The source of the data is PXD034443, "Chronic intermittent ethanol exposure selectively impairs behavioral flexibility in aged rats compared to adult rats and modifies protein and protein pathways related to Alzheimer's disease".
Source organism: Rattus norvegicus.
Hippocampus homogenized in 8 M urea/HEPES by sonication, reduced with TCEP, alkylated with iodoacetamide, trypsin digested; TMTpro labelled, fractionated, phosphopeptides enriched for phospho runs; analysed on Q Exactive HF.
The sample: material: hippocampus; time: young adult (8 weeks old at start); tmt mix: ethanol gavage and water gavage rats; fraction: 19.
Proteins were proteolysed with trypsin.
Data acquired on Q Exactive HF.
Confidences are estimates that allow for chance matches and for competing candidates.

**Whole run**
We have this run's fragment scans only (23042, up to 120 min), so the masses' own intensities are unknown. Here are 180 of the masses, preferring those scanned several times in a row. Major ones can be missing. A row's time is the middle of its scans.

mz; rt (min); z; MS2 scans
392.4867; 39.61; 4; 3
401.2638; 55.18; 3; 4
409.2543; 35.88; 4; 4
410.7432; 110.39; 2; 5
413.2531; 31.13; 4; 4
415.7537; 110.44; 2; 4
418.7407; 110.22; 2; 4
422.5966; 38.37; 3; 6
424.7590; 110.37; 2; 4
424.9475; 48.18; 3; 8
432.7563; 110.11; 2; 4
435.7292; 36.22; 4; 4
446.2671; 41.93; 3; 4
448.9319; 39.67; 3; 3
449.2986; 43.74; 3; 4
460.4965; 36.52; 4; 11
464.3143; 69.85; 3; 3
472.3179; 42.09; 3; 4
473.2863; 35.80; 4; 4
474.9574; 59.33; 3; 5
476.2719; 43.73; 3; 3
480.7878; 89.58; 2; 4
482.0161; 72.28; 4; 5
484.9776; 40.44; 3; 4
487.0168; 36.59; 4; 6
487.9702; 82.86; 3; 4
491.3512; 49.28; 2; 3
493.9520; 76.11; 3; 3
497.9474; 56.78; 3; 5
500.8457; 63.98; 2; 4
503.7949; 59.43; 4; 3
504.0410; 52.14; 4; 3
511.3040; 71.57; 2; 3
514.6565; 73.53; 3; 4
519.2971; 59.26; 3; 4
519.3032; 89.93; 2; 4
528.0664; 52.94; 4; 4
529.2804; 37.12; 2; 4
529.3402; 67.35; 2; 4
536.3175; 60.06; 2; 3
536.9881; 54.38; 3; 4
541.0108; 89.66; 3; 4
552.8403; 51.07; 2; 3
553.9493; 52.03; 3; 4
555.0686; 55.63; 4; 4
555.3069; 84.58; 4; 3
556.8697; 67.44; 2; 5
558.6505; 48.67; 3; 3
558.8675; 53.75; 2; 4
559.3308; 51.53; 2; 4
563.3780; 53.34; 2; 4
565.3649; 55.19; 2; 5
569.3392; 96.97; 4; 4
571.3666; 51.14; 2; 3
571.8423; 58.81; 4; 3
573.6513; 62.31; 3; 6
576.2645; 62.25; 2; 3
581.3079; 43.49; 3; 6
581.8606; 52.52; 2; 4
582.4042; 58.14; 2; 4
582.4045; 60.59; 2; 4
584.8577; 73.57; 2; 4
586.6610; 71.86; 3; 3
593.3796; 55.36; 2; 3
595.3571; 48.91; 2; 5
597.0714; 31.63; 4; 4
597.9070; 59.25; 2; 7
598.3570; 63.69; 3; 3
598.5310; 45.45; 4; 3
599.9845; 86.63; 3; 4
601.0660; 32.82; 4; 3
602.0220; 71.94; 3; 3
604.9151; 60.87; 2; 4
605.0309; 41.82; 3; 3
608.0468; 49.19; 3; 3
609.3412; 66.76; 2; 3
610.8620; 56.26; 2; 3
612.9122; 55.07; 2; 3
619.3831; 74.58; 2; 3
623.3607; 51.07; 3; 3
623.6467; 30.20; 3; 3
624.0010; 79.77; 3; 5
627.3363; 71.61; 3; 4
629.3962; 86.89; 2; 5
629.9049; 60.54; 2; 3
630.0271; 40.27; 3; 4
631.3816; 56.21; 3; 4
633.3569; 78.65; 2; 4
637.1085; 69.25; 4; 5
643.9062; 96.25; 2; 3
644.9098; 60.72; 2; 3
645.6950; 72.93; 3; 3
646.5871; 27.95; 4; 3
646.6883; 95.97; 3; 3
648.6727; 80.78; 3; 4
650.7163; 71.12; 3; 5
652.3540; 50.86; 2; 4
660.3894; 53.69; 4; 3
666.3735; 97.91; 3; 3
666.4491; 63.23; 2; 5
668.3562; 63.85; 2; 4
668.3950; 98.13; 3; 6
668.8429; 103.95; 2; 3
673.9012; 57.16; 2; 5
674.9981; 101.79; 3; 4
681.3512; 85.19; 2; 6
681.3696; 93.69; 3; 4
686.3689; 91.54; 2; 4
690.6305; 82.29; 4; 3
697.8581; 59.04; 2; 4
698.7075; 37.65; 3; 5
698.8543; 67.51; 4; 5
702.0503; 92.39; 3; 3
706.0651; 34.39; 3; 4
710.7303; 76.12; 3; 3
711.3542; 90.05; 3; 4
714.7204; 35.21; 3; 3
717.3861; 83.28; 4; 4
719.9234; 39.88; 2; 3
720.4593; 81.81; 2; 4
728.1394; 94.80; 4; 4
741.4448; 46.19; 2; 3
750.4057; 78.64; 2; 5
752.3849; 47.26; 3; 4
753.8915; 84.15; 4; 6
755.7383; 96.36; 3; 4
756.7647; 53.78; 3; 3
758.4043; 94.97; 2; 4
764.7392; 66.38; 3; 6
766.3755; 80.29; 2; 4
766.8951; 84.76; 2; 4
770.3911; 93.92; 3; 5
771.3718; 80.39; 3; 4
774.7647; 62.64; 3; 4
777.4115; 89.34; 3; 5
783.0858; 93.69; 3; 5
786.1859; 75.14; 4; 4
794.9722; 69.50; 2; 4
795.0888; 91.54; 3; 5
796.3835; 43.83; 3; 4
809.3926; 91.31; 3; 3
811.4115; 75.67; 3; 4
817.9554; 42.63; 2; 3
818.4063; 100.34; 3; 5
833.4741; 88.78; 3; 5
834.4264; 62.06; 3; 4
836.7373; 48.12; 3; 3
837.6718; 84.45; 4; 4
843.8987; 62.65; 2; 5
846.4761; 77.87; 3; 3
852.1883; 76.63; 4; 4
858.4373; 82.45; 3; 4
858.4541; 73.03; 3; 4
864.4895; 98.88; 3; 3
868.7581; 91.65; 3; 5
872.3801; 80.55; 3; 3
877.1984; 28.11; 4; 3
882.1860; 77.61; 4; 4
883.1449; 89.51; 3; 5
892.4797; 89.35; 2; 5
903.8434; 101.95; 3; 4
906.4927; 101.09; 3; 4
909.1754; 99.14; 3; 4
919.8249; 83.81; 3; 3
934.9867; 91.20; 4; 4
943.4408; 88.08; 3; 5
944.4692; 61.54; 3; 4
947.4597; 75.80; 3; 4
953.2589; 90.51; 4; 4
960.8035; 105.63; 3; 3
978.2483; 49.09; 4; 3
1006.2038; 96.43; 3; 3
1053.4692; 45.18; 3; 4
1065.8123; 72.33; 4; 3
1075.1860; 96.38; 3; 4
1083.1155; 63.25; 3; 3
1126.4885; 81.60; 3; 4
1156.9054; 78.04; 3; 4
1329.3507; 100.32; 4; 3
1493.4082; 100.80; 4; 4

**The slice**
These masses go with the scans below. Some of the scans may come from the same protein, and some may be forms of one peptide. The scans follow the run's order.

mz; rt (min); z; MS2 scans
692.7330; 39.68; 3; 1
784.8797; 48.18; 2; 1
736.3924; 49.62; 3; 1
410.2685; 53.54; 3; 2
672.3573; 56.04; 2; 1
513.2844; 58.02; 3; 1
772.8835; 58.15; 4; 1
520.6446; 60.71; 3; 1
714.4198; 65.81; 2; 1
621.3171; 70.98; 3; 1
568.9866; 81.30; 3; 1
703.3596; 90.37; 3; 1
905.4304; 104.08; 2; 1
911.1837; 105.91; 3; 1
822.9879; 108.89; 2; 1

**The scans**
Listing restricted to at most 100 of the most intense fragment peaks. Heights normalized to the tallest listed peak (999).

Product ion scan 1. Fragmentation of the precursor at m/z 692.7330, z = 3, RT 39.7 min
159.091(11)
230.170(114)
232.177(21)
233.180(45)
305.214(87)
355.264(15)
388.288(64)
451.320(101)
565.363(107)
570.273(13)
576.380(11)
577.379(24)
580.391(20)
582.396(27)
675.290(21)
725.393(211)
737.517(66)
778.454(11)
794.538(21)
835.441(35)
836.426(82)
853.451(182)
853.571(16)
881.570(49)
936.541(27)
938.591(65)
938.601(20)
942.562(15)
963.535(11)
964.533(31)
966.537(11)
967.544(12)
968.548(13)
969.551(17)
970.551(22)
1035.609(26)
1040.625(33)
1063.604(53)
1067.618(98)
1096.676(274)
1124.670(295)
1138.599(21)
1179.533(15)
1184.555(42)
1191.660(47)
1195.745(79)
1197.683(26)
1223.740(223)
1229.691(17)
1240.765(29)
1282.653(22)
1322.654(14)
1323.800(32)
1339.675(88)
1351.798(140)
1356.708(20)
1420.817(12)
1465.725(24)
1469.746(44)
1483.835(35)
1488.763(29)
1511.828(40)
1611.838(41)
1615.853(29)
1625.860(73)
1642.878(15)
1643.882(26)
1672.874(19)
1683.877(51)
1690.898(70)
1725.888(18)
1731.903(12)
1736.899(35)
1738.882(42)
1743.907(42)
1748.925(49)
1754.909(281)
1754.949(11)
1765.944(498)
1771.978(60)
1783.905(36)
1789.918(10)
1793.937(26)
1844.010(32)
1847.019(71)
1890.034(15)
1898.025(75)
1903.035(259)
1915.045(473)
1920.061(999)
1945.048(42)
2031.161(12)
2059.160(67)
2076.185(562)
Fragment annotation: 451.32 y1, 565.36 y2, 725.39 y3, 853.45 y4, 1138.60 y6, 1282.65 y8, 1339.68 y9, 737.52 b1, 794.54 b2, 881.57 b3, 938.59 b4, 1124.67 b5, 1223.74 b6, 1351.80 b7, 1511.83 b8, 1625.86 b9, 835.44 y4-18, 836.43 y4-17, 1322.65 y9-17, 853.57 a3, 1096.68 a5, 1195.75 a6, 1323.80 a7, 1483.84 a8, 2076.19 precursor, 159.09 immonium W, 305.21 whole tag
Putative peptide: [TMTpro]-K[TMTpro]GSGWVQC[Carbamidomethyl]NK[TMTpro] (near certain)
Source protein: ADAM metallopeptidase domain 11 (Adam11, D4A6U1)

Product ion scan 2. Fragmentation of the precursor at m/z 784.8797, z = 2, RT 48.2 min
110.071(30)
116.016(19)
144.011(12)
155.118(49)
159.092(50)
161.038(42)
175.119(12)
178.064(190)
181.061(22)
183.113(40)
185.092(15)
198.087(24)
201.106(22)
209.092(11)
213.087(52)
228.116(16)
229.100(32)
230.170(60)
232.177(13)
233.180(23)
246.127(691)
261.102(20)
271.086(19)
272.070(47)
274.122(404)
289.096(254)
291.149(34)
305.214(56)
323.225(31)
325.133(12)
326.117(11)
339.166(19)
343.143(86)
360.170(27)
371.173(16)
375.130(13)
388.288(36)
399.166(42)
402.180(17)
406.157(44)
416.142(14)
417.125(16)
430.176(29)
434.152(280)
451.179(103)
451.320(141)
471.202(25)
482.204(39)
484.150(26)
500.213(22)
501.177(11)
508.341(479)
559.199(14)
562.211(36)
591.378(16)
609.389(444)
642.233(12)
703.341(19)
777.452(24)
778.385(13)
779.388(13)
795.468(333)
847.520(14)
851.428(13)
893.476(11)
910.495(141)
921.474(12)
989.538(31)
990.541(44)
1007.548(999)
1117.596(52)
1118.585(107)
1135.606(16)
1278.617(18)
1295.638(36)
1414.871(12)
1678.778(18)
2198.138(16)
Fragment annotation: 451.32 y1, 508.34 y2, 609.39 y3, 795.47 y4, 910.50 y5, 1007.55 y6, 1135.61 y7, 1295.64 y8, 274.12 b2, 434.15 b3, 562.21 b4, 591.38 y3-18, 777.45 y4-18, 893.48 y5-17, 989.54 y6-18, 1117.60 y7-18, 1118.59 y7-17, 1278.62 y8-17, 416.14 b3-18, 642.23 b5-17, 246.13 a2, 406.16 a3, 185.09 internal-PD-28, 213.09 internal-PD, 261.10 internal-C[Carbamidomethyl]Q-28, 289.10 internal-C[Carbamidomethyl]Q, 399.17 internal-PDW, 402.18 internal-IC[Carbamidomethyl]Q, 500.21 internal-PDWT, 501.18 internal-C[Carbamidomethyl]QPD, 159.09 immonium W, 305.21 whole tag
Putative peptide: C[Carbamidomethyl]IC[Carbamidomethyl]QPDWTGK[TMTpro] (near certain)
Source protein: ADAM metallopeptidase domain 11 (Adam11, D4A6U1)

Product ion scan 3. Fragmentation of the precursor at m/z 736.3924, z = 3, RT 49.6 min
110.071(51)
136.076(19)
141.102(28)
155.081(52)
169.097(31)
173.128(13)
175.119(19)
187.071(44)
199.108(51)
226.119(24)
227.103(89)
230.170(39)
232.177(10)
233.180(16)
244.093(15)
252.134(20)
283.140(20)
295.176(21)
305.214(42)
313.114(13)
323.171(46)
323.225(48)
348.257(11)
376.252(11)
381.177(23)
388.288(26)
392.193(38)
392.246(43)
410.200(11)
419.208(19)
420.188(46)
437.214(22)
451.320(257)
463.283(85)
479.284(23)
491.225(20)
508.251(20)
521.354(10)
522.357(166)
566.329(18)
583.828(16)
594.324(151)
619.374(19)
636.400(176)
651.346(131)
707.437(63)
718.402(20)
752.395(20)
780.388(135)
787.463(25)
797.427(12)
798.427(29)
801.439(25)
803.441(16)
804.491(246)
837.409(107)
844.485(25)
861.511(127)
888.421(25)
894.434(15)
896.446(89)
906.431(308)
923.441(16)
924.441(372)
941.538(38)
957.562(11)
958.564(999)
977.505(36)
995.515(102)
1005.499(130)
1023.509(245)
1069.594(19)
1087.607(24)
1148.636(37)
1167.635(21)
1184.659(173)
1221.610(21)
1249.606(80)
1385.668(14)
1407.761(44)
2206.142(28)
Fragment annotation: 451.32 y1, 522.36 y2, 636.40 y3, 707.44 y4, 804.49 y5, 861.51 y6, 958.56 y7, 1087.61 y8, 1184.66 y9, 392.25 b1, 463.28 b2, 594.32 b3, 651.35 b4, 780.39 b5, 837.41 b6, 924.44 b7, 1023.51 b8, 1249.61 b10, 619.37 y3-17, 787.46 y5-17, 844.49 y6-17, 941.54 y7-17, 1069.59 y8-18, 1167.64 y9-17, 583.83 y9-18^2, 798.43 y14-18^2, 906.43 b7-18, 1005.50 b8-18, 1385.67 b12-18, 566.33 a3, 752.40 a5, 896.45 a7, 995.52 a8, 1221.61 a10, 141.10 internal-PA-28, 155.08 internal-PG, 169.10 internal-PA, 187.07 internal-GE, 199.11 internal-PE-28, 226.12 internal-GPA, 227.10 internal-PE, 244.09 internal-GEG, 252.13 internal-PGP, 283.14 internal-PAN, 323.17 internal-PGPA, 381.18 internal-PEPG, 437.21 internal-PGPAN, 508.25 internal-PGPANA, 305.21 whole tag
Putative peptide: [TMTpro]-SAMGEGSVPEPGPANAK[TMTpro] (near certain)
Source protein: Amyloid beta precursor protein binding family B member 1 (Apbb1, P46933)

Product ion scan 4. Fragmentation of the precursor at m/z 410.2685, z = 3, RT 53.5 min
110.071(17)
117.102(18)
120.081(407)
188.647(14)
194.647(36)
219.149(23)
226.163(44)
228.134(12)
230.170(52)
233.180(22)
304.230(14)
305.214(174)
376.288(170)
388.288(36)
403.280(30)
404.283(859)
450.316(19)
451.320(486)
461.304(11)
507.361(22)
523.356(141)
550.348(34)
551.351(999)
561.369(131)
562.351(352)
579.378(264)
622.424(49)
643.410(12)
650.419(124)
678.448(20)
Fragment annotation: no ion series assigned
Putative peptide: unassigned

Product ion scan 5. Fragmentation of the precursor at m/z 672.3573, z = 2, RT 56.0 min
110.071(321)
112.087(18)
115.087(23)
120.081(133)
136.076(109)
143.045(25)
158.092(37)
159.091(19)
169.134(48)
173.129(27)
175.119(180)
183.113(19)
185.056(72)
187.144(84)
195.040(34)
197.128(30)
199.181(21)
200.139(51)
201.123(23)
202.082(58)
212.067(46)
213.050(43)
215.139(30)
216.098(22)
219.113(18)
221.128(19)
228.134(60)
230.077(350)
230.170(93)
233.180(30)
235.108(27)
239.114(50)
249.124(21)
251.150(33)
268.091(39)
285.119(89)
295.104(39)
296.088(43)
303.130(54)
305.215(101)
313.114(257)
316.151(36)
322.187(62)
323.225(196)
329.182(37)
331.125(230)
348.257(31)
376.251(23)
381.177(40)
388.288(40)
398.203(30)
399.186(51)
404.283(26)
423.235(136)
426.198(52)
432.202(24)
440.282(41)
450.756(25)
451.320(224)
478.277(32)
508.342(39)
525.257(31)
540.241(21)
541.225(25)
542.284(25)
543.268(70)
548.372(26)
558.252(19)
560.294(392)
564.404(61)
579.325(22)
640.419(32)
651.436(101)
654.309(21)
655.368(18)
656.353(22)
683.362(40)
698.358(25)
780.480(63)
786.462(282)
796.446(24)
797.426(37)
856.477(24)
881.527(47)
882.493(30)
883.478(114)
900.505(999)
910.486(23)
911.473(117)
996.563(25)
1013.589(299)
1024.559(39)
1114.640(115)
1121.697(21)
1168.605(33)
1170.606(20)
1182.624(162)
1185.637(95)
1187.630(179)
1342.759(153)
Fragment annotation: no ion series assigned
Putative peptide: none found

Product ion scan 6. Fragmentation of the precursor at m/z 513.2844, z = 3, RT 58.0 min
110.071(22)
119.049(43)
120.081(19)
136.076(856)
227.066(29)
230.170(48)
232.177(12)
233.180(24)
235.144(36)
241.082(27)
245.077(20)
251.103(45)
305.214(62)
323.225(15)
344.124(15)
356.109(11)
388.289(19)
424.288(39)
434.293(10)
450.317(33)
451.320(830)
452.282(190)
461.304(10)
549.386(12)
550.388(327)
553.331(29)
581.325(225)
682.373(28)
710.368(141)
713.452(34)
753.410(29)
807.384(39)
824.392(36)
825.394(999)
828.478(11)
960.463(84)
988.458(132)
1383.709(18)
Fragment annotation: 451.32 y1, 550.39 y2, 713.45 y3, 828.48 y4, 452.28 b1, 581.33 b2, 710.37 b3, 825.39 b4, 988.46 b5, 434.29 y1-17, 807.38 b4-18, 424.29 a1, 553.33 a2, 682.37 a3, 960.46 a5, 227.07 internal-ED-18, 245.08 internal-ED, 120.08 immonium F, 136.08 immonium Y, 305.21 whole tag
Putative peptide: [TMTpro]-FEEDYVK[TMTpro] (near certain)
Source protein: Sulfotransferase 1 family member D1 (Sult1d1, G3V9R3)

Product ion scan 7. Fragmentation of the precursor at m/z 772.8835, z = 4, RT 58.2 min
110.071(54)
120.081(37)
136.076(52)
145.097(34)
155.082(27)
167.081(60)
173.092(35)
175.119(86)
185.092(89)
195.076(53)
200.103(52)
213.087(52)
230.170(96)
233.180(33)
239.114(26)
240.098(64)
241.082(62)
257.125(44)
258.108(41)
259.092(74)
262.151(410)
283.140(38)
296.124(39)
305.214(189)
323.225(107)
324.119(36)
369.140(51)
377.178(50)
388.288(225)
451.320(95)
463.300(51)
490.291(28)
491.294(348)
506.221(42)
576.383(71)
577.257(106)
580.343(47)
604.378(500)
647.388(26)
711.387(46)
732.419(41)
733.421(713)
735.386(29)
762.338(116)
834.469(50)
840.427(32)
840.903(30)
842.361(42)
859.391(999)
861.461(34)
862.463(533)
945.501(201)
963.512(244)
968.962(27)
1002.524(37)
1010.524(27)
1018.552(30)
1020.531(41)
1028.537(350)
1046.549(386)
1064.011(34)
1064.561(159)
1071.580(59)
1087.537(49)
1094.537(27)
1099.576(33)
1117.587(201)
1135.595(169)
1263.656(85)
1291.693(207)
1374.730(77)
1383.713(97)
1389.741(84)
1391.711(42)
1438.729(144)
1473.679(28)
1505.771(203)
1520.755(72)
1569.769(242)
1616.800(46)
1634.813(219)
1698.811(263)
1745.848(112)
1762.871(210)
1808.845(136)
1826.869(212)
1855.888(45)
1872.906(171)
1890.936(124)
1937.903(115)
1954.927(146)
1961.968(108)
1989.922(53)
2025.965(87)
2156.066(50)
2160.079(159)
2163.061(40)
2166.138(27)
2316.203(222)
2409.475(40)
Fragment annotation: no ion series assigned
Putative peptide: unidentified

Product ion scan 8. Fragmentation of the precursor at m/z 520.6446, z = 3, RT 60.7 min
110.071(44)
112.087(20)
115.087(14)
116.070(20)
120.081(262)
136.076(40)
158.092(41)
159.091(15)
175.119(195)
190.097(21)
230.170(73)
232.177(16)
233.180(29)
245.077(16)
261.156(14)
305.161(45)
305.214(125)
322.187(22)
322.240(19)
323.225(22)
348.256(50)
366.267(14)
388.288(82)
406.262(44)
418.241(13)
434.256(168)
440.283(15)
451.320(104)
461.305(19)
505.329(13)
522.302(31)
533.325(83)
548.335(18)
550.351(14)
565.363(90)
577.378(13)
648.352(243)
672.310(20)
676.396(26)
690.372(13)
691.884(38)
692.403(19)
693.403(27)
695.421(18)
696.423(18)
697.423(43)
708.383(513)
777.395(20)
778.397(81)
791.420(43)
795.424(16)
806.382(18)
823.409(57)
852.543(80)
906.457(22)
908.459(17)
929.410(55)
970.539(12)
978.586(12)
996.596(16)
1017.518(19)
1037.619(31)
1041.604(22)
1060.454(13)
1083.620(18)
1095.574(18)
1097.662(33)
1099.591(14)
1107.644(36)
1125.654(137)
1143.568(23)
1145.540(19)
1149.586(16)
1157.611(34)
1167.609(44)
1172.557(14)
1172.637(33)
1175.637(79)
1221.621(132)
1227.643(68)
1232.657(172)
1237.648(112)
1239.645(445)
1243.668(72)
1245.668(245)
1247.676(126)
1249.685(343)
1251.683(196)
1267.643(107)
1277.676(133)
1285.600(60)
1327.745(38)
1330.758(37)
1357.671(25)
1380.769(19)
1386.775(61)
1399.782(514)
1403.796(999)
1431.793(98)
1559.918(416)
Fragment annotation: 175.12 y1, 322.19 y2, 522.30 y4, 708.38 y5, 823.41 y6, 852.54 b2, 1125.65 b4, 693.40 b6^2, 158.09 y1-17, 305.16 y2-17, 418.24 y3-17, 690.37 y5-18, 806.38 y6-17, 1107.64 b4-18, 1097.66 a4, 1559.92 precursor, 112.09 immonium R-17, 120.08 immonium F, 159.09 immonium W, 305.21 whole tag
Putative peptide: [TMTpro]-K[TMTpro]DWSLFR (near certain)
Source protein: Phosphatidylinositol glycan anchor biosynthesis, class T (Pigt, A0A8I6GIH3)

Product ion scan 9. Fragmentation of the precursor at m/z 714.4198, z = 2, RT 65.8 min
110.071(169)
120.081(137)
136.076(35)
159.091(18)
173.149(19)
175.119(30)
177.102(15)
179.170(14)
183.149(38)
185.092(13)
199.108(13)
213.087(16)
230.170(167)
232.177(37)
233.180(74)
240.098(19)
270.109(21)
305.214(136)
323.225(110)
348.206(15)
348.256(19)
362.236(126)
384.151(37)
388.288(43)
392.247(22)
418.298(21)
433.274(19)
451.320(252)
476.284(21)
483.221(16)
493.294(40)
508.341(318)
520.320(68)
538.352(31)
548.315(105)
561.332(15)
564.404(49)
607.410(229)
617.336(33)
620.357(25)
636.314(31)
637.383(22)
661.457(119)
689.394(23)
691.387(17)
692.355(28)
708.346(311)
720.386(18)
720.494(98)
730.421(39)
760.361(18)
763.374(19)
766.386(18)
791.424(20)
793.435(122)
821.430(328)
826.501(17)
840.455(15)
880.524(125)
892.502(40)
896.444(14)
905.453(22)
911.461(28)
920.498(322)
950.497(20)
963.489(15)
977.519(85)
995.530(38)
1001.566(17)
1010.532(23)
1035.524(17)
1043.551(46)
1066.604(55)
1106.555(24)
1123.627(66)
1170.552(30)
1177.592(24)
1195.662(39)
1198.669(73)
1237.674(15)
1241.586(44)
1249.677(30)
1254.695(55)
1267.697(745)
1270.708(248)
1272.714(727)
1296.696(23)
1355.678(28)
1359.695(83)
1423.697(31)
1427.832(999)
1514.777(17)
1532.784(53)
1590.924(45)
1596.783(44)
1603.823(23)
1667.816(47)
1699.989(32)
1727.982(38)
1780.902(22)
Fragment annotation: 451.32 y1, 508.34 y2, 607.41 y3, 720.49 y4, 880.52 y5, 1066.60 y6, 362.24 b1, 548.32 b2, 708.35 b3, 821.43 b4, 920.50 b5, 977.52 b6, 520.32 a2, 793.44 a4, 892.50 a5, 1427.83 precursor, 159.09 immonium W, 305.21 whole tag
Putative peptide: [TMTpro]-GWC[Carbamidomethyl]IVGK[TMTpro] (near certain)
Source protein: Ring finger protein 121 (Rnf121, A0A8I6AJW1)

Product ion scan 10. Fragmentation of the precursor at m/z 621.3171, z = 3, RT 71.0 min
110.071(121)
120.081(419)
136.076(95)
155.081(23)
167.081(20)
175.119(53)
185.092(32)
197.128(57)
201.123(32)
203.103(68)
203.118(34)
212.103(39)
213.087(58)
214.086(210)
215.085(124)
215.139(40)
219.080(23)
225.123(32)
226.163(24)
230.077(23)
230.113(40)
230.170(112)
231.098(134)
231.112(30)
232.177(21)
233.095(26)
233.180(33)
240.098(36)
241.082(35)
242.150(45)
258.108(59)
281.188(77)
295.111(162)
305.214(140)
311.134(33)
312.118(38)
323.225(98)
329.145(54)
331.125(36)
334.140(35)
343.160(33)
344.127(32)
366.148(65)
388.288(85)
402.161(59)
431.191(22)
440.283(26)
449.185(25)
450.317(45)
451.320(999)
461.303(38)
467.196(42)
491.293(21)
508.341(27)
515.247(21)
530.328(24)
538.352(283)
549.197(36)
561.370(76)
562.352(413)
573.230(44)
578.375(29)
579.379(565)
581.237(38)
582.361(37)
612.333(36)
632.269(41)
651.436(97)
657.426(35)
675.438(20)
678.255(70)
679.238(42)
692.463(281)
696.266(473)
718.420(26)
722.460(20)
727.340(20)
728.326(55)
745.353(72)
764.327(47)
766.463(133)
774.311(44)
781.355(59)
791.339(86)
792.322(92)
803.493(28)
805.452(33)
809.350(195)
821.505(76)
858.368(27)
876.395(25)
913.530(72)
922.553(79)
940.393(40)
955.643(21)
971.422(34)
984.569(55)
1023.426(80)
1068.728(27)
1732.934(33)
Fragment annotation: 451.32 y1, 226.16 y1^2, 579.38 y2, 692.46 y3, 821.51 y4, 922.55 y5, 295.11 b2, 366.15 b3, 467.20 b4, 581.24 b5, 696.27 b6, 809.35 b7, 940.39 b8, 561.37 y2-18, 562.35 y2-17, 675.44 y3-17, 803.49 y4-18, 231.11 b2-64, 449.19 b4-18, 632.27 b6-64, 678.26 b6-18, 679.24 b6-17, 745.35 b7-64, 791.34 b7-18, 792.32 b7-17, 876.40 b8-64, 1023.43 b9-18, 781.36 a7, 203.10 internal-TE-28, 213.09 internal-TE-18, 215.09 internal-MT-18, 219.08 internal-M[Oxidation]A, 230.08 internal-ND, 231.10 internal-TE, 233.10 internal-MT, 242.15 internal-LQ, 331.13 internal-TND, 343.16 internal-NDL, 402.16 internal-ATND, 120.08 immonium F, 305.21 whole tag
Putative peptide: FM[Oxidation]ATNDLMTELQK[TMTpro] (near certain)
Source protein: Cullin-associated NEDD8-dissociated protein 1 (Cand1, P97536)

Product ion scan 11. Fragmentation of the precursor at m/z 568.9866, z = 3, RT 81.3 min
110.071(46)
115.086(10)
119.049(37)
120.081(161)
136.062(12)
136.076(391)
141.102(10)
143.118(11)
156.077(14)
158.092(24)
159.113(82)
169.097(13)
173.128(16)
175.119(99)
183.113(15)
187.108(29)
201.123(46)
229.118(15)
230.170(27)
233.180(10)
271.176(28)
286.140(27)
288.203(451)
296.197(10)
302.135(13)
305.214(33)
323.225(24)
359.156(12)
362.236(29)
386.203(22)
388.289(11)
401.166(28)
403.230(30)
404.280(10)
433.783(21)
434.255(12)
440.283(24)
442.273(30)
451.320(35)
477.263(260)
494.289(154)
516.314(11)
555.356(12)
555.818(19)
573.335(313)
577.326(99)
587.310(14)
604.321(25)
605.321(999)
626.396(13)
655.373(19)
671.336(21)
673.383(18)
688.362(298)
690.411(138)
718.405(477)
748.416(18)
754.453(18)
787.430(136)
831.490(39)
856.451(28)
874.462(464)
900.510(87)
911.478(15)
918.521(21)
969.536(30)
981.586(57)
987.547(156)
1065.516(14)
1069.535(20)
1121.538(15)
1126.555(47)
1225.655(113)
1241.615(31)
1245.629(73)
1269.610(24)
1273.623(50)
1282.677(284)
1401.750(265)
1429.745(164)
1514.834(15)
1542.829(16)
Fragment annotation: 175.12 y1, 288.20 y2, 403.23 y3, 516.31 y4, 573.34 y5, 688.36 y6, 787.43 y7, 874.46 y8, 987.55 y9, 362.24 b1, 477.26 b2, 605.32 b3, 718.41 b4, 831.49 b5, 918.52 b6, 158.09 y1-17, 271.18 y2-17, 386.20 y3-17, 671.34 y6-17, 856.45 y8-18, 969.54 y9-18, 587.31 b3-18, 900.51 b6-18, 577.33 a3, 690.41 a4, 159.11 internal-SV-28, 169.10 internal-SV-18, 173.13 internal-LS-28, 183.11 internal-LS-18, 187.11 internal-SV, 201.12 internal-LS, 229.12 internal-ID, 286.14 internal-N[Deamidated]GI, 302.14 internal-SVN[Deamidated], 359.16 internal-SVN[Deamidated]G, 401.17 internal-N[Deamidated]GID, 305.21 whole tag
Putative peptide: [TMTpro]-GDQILSVN[Deamidated]GIDLR (near certain)
Source protein: Disks large homolog 2 (Dlg2, Q63622)

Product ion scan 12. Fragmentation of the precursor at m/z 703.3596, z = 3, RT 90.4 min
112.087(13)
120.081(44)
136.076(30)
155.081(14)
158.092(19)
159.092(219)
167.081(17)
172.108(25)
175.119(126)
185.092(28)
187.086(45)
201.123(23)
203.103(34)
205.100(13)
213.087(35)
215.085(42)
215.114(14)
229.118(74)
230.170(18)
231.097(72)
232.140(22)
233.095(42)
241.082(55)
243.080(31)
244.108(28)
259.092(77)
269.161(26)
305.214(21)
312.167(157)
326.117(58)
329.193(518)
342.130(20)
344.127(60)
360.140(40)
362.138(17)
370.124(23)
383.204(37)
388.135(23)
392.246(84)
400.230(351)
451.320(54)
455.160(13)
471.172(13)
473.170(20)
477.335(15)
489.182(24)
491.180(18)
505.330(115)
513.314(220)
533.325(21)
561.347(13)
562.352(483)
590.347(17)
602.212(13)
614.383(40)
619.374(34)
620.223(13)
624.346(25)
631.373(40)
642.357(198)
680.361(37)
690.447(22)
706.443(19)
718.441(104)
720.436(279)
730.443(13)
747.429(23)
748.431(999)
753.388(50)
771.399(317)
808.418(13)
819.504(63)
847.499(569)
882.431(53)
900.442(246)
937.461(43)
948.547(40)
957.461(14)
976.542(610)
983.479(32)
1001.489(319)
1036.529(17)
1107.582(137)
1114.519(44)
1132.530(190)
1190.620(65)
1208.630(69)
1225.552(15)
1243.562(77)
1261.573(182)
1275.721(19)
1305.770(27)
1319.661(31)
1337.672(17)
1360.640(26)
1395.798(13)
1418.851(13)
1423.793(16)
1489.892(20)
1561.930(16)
Fragment annotation: 175.12 y1, 232.14 y2, 329.19 y3, 400.23 y4, 513.31 y5, 642.36 y6, 771.40 y7, 900.44 y8, 1001.49 y9, 1132.53 y10, 1261.57 y11, 1360.64 y12, 392.25 b1, 505.33 b2, 562.35 b3, 748.43 b4, 847.50 b5, 976.54 b6, 1107.58 b7, 1208.63 b8, 1337.67 b9, 158.09 y1-17, 215.11 y2-17, 312.17 y3-17, 383.20 y4-17, 624.35 y6-18, 753.39 y7-18, 882.43 y8-18, 983.48 y9-18, 1114.52 y10-18, 1243.56 y11-18, 1190.62 b8-18, 1319.66 b9-18, 477.34 a2, 720.44 a4, 819.50 a5, 948.55 a6, 155.08 internal-PG, 201.12 internal-VE-28, 203.10 internal-TE-28, 205.10 internal-MT-28, 213.09 internal-TE-18, 215.09 internal-MT-18, 229.12 internal-VE, 231.10 internal-TE, 233.10 internal-MT, 241.08 internal-EE-18, 244.11 internal-GW, 259.09 internal-EE, 342.13 internal-TEE-18, 344.13 internal-EMT-18, 360.14 internal-TEE, 362.14 internal-EMT, 370.12 internal-EEE-18, 388.14 internal-EEE, 489.18 internal-TEEE, 491.18 internal-EMTE, 112.09 immonium R-17, 159.09 immonium W, 305.21 whole tag
Putative peptide: [TMTpro]-SLGWVEMTEEELAPGR (near certain)
Source protein: Amyloid beta precursor protein binding family B member 1 (Apbb1, P46933)

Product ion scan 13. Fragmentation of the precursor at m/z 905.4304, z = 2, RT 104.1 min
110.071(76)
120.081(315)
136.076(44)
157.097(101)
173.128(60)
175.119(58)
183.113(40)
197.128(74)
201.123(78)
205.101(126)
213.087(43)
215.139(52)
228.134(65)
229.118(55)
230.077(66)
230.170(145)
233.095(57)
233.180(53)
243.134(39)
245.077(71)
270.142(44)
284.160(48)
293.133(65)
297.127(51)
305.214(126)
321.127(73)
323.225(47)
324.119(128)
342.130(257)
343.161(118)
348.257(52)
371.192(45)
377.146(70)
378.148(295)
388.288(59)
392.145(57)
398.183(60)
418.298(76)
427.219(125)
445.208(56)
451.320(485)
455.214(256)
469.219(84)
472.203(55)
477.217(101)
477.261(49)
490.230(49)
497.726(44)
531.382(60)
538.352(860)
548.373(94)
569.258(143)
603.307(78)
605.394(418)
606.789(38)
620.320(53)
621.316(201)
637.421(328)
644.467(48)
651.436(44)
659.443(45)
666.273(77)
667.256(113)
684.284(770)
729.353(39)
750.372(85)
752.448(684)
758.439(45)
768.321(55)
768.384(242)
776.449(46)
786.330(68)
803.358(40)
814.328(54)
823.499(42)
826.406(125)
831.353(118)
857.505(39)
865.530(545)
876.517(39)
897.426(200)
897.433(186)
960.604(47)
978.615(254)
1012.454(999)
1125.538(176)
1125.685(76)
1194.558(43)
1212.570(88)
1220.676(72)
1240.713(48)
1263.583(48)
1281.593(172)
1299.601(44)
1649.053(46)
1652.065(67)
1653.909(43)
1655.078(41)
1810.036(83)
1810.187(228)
Fragment annotation: 297.13 y2, 477.26 b2, 621.32 b4, 768.38 b5, 897.43 b6, 1012.45 b7, 1125.54 b8, 1212.57 b9, 1299.60 b10, 603.31 b4-18, 750.37 b5-18, 1194.56 b9-18, 1281.59 b10-18, 392.15 internal-FED, 120.08 immonium F, 305.21 whole tag
Putative peptide: [TMTpro]-GDGSFEDISSITMF (near certain)
Source protein: Queuosine 5'-phosphate N-glycosylase/hydrolase (Qng1, A6KAK3)

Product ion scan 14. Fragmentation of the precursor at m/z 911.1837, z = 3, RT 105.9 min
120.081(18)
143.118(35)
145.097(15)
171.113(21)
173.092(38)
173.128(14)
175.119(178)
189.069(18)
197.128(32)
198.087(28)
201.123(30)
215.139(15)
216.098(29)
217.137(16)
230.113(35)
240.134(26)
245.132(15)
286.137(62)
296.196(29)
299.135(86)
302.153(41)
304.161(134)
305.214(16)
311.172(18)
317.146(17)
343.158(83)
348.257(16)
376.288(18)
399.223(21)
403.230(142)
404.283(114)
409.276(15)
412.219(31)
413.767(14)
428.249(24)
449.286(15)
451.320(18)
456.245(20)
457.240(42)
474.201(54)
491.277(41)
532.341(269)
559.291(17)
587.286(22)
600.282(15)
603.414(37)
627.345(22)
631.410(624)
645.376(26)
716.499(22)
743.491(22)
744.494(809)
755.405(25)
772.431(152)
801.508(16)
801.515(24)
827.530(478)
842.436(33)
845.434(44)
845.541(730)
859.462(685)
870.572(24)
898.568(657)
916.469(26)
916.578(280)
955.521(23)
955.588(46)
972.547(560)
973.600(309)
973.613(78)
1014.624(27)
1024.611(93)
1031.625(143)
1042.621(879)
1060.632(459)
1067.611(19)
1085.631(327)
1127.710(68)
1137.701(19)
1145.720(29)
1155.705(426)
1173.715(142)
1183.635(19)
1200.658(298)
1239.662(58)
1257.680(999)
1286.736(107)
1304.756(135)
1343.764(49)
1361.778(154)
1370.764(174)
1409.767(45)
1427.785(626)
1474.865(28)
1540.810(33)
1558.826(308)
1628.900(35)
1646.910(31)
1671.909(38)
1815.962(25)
Fragment annotation: 175.12 y1, 304.16 y2, 403.23 y3, 772.43 y6, 859.46 y7, 972.55 y8, 1085.63 y9, 1200.66 y10, 1257.68 y11, 1370.76 y12, 1427.79 y13, 1558.83 y14, 1671.91 y15, 1815.96 y17, 404.28 b1, 532.34 b2, 631.41 b3, 744.49 b4, 845.54 b5, 916.58 b6, 973.60 b7, 1060.63 b8, 1173.72 b9, 1304.76 b10, 1361.78 b11, 1474.87 b12, 1646.91 b14, 627.35 y5-17, 755.41 y6-17, 842.44 y7-17, 955.52 y8-17, 1067.61 y9-18, 1183.64 y10-17, 1239.66 y11-18, 1409.77 y13-18, 1540.81 y14-18, 827.53 b5-18, 898.57 b6-18, 955.59 b7-18, 1042.62 b8-18, 1155.71 b9-18, 1286.74 b10-18, 1343.76 b11-18, 1628.90 b14-18, 376.29 a1, 603.41 a3, 716.50 a4, 1145.72 a9, 143.12 internal-GL-28, 145.10 internal-TA-28, 171.11 internal-GL, 173.09 internal-TA, 173.13 internal-SL-28, 189.07 internal-MG, 197.13 internal-LT-18, 198.09 internal-SQ-18, 201.12 internal-SL, 215.14 internal-LT, 216.10 internal-SQ, 217.14 internal-LM-28, 230.11 internal-TAG, 245.13 internal-LM, 286.14 internal-LGD, 302.15 internal-LMG, 317.15 internal-TAGS, 399.22 internal-LGDI, 457.24 internal-ISQQ, 305.21 whole tag
Putative peptide: [TMTpro]-VQVLTAGSLMGLGDIISQQLVER (near certain)
Source protein: Mitochondrial inner membrane protein Mpv17 (Mpv17, Q5BK62)

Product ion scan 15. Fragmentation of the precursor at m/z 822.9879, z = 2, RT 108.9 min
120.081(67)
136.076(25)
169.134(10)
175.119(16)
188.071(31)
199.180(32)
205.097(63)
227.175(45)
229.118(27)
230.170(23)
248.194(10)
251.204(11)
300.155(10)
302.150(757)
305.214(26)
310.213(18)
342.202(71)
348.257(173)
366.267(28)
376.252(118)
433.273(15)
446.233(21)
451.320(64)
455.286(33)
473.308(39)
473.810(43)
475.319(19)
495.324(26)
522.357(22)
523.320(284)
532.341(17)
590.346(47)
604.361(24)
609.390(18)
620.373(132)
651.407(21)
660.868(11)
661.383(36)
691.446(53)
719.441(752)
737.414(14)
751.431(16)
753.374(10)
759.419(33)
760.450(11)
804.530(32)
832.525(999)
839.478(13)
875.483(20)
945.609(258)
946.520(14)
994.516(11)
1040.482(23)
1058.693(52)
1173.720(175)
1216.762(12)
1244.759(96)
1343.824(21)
Fragment annotation: 205.10 y1, 302.15 y2, 376.25 b1, 523.32 b2, 620.37 b3, 719.44 b4, 832.53 b5, 945.61 b6, 1058.69 b7, 1173.72 b8, 1244.76 b9, 1343.82 b10, 348.26 a1, 495.32 a2, 691.45 a4, 804.53 a5, 1216.76 a9, 199.18 internal-LL-28, 227.18 internal-LL, 229.12 internal-LD, 300.16 internal-LDA, 310.21 internal-PVL, 342.20 internal-LLD, 455.29 internal-LLLD, 651.41 internal-PVLLLD, 120.08 immonium F, 305.21 whole tag
Putative peptide: [TMTpro]-AFPVLLLDAVPW (near certain)
Source protein: Phosphatidylinositol glycan anchor biosynthesis, class T (Pigt, A0A8I6GIH3)

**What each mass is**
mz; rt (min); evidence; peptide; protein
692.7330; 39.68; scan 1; [TMTpro]-K[TMTpro]GSGWVQC[Carbamidomethyl]NK[TMTpro]; Adam11
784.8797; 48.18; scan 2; C[Carbamidomethyl]IC[Carbamidomethyl]QPDWTGK[TMTpro]; Adam11
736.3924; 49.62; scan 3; [TMTpro]-SAMGEGSVPEPGPANAK[TMTpro]; Apbb1
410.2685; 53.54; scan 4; unknown; -
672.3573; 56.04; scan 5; unknown; -
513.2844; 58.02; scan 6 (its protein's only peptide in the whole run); [TMTpro]-FEEDYVK[TMTpro]; Sult1d1 (rests on one peptide)
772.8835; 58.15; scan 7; unknown; -
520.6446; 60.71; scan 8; [TMTpro]-K[TMTpro]DWSLFR; Pigt
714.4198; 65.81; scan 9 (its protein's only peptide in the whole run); [TMTpro]-GWC[Carbamidomethyl]IVGK[TMTpro]; Rnf121 (rests on one peptide)
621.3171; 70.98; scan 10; FM[Oxidation]ATNDLMTELQK[TMTpro]; Cand1
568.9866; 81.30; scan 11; [TMTpro]-GDQILSVN[Deamidated]GIDLR; Dlg2
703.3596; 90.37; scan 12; [TMTpro]-SLGWVEMTEEELAPGR; Apbb1
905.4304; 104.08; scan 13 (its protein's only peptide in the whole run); [TMTpro]-GDGSFEDISSITMF; Qng1 (rests on one peptide)
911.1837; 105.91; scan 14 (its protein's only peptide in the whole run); [TMTpro]-VQVLTAGSLMGLGDIISQQLVER; Mpv17 (rests on one peptide)
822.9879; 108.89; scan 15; [TMTpro]-AFPVLLLDAVPW; Pigt

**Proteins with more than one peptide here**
- Scans 1 and 2: 2 peptides of ADAM metallopeptidase domain 11 (Adam11, D4A6U1). These scans cover residues 549-558 and 663-672 of its 794 residues.
- Scans 3 and 12: 2 peptides of Amyloid beta precursor protein binding family B member 1 (Apbb1, P46933). These scans cover residues 52-68 and 375-390 of its 711 residues.
- Scans 8 and 15: 2 peptides of Phosphatidylinositol glycan anchor biosynthesis, class T (Pigt, A0A8I6GIH3). These scans cover residues 258-264 and 382-393 of its 625 residues.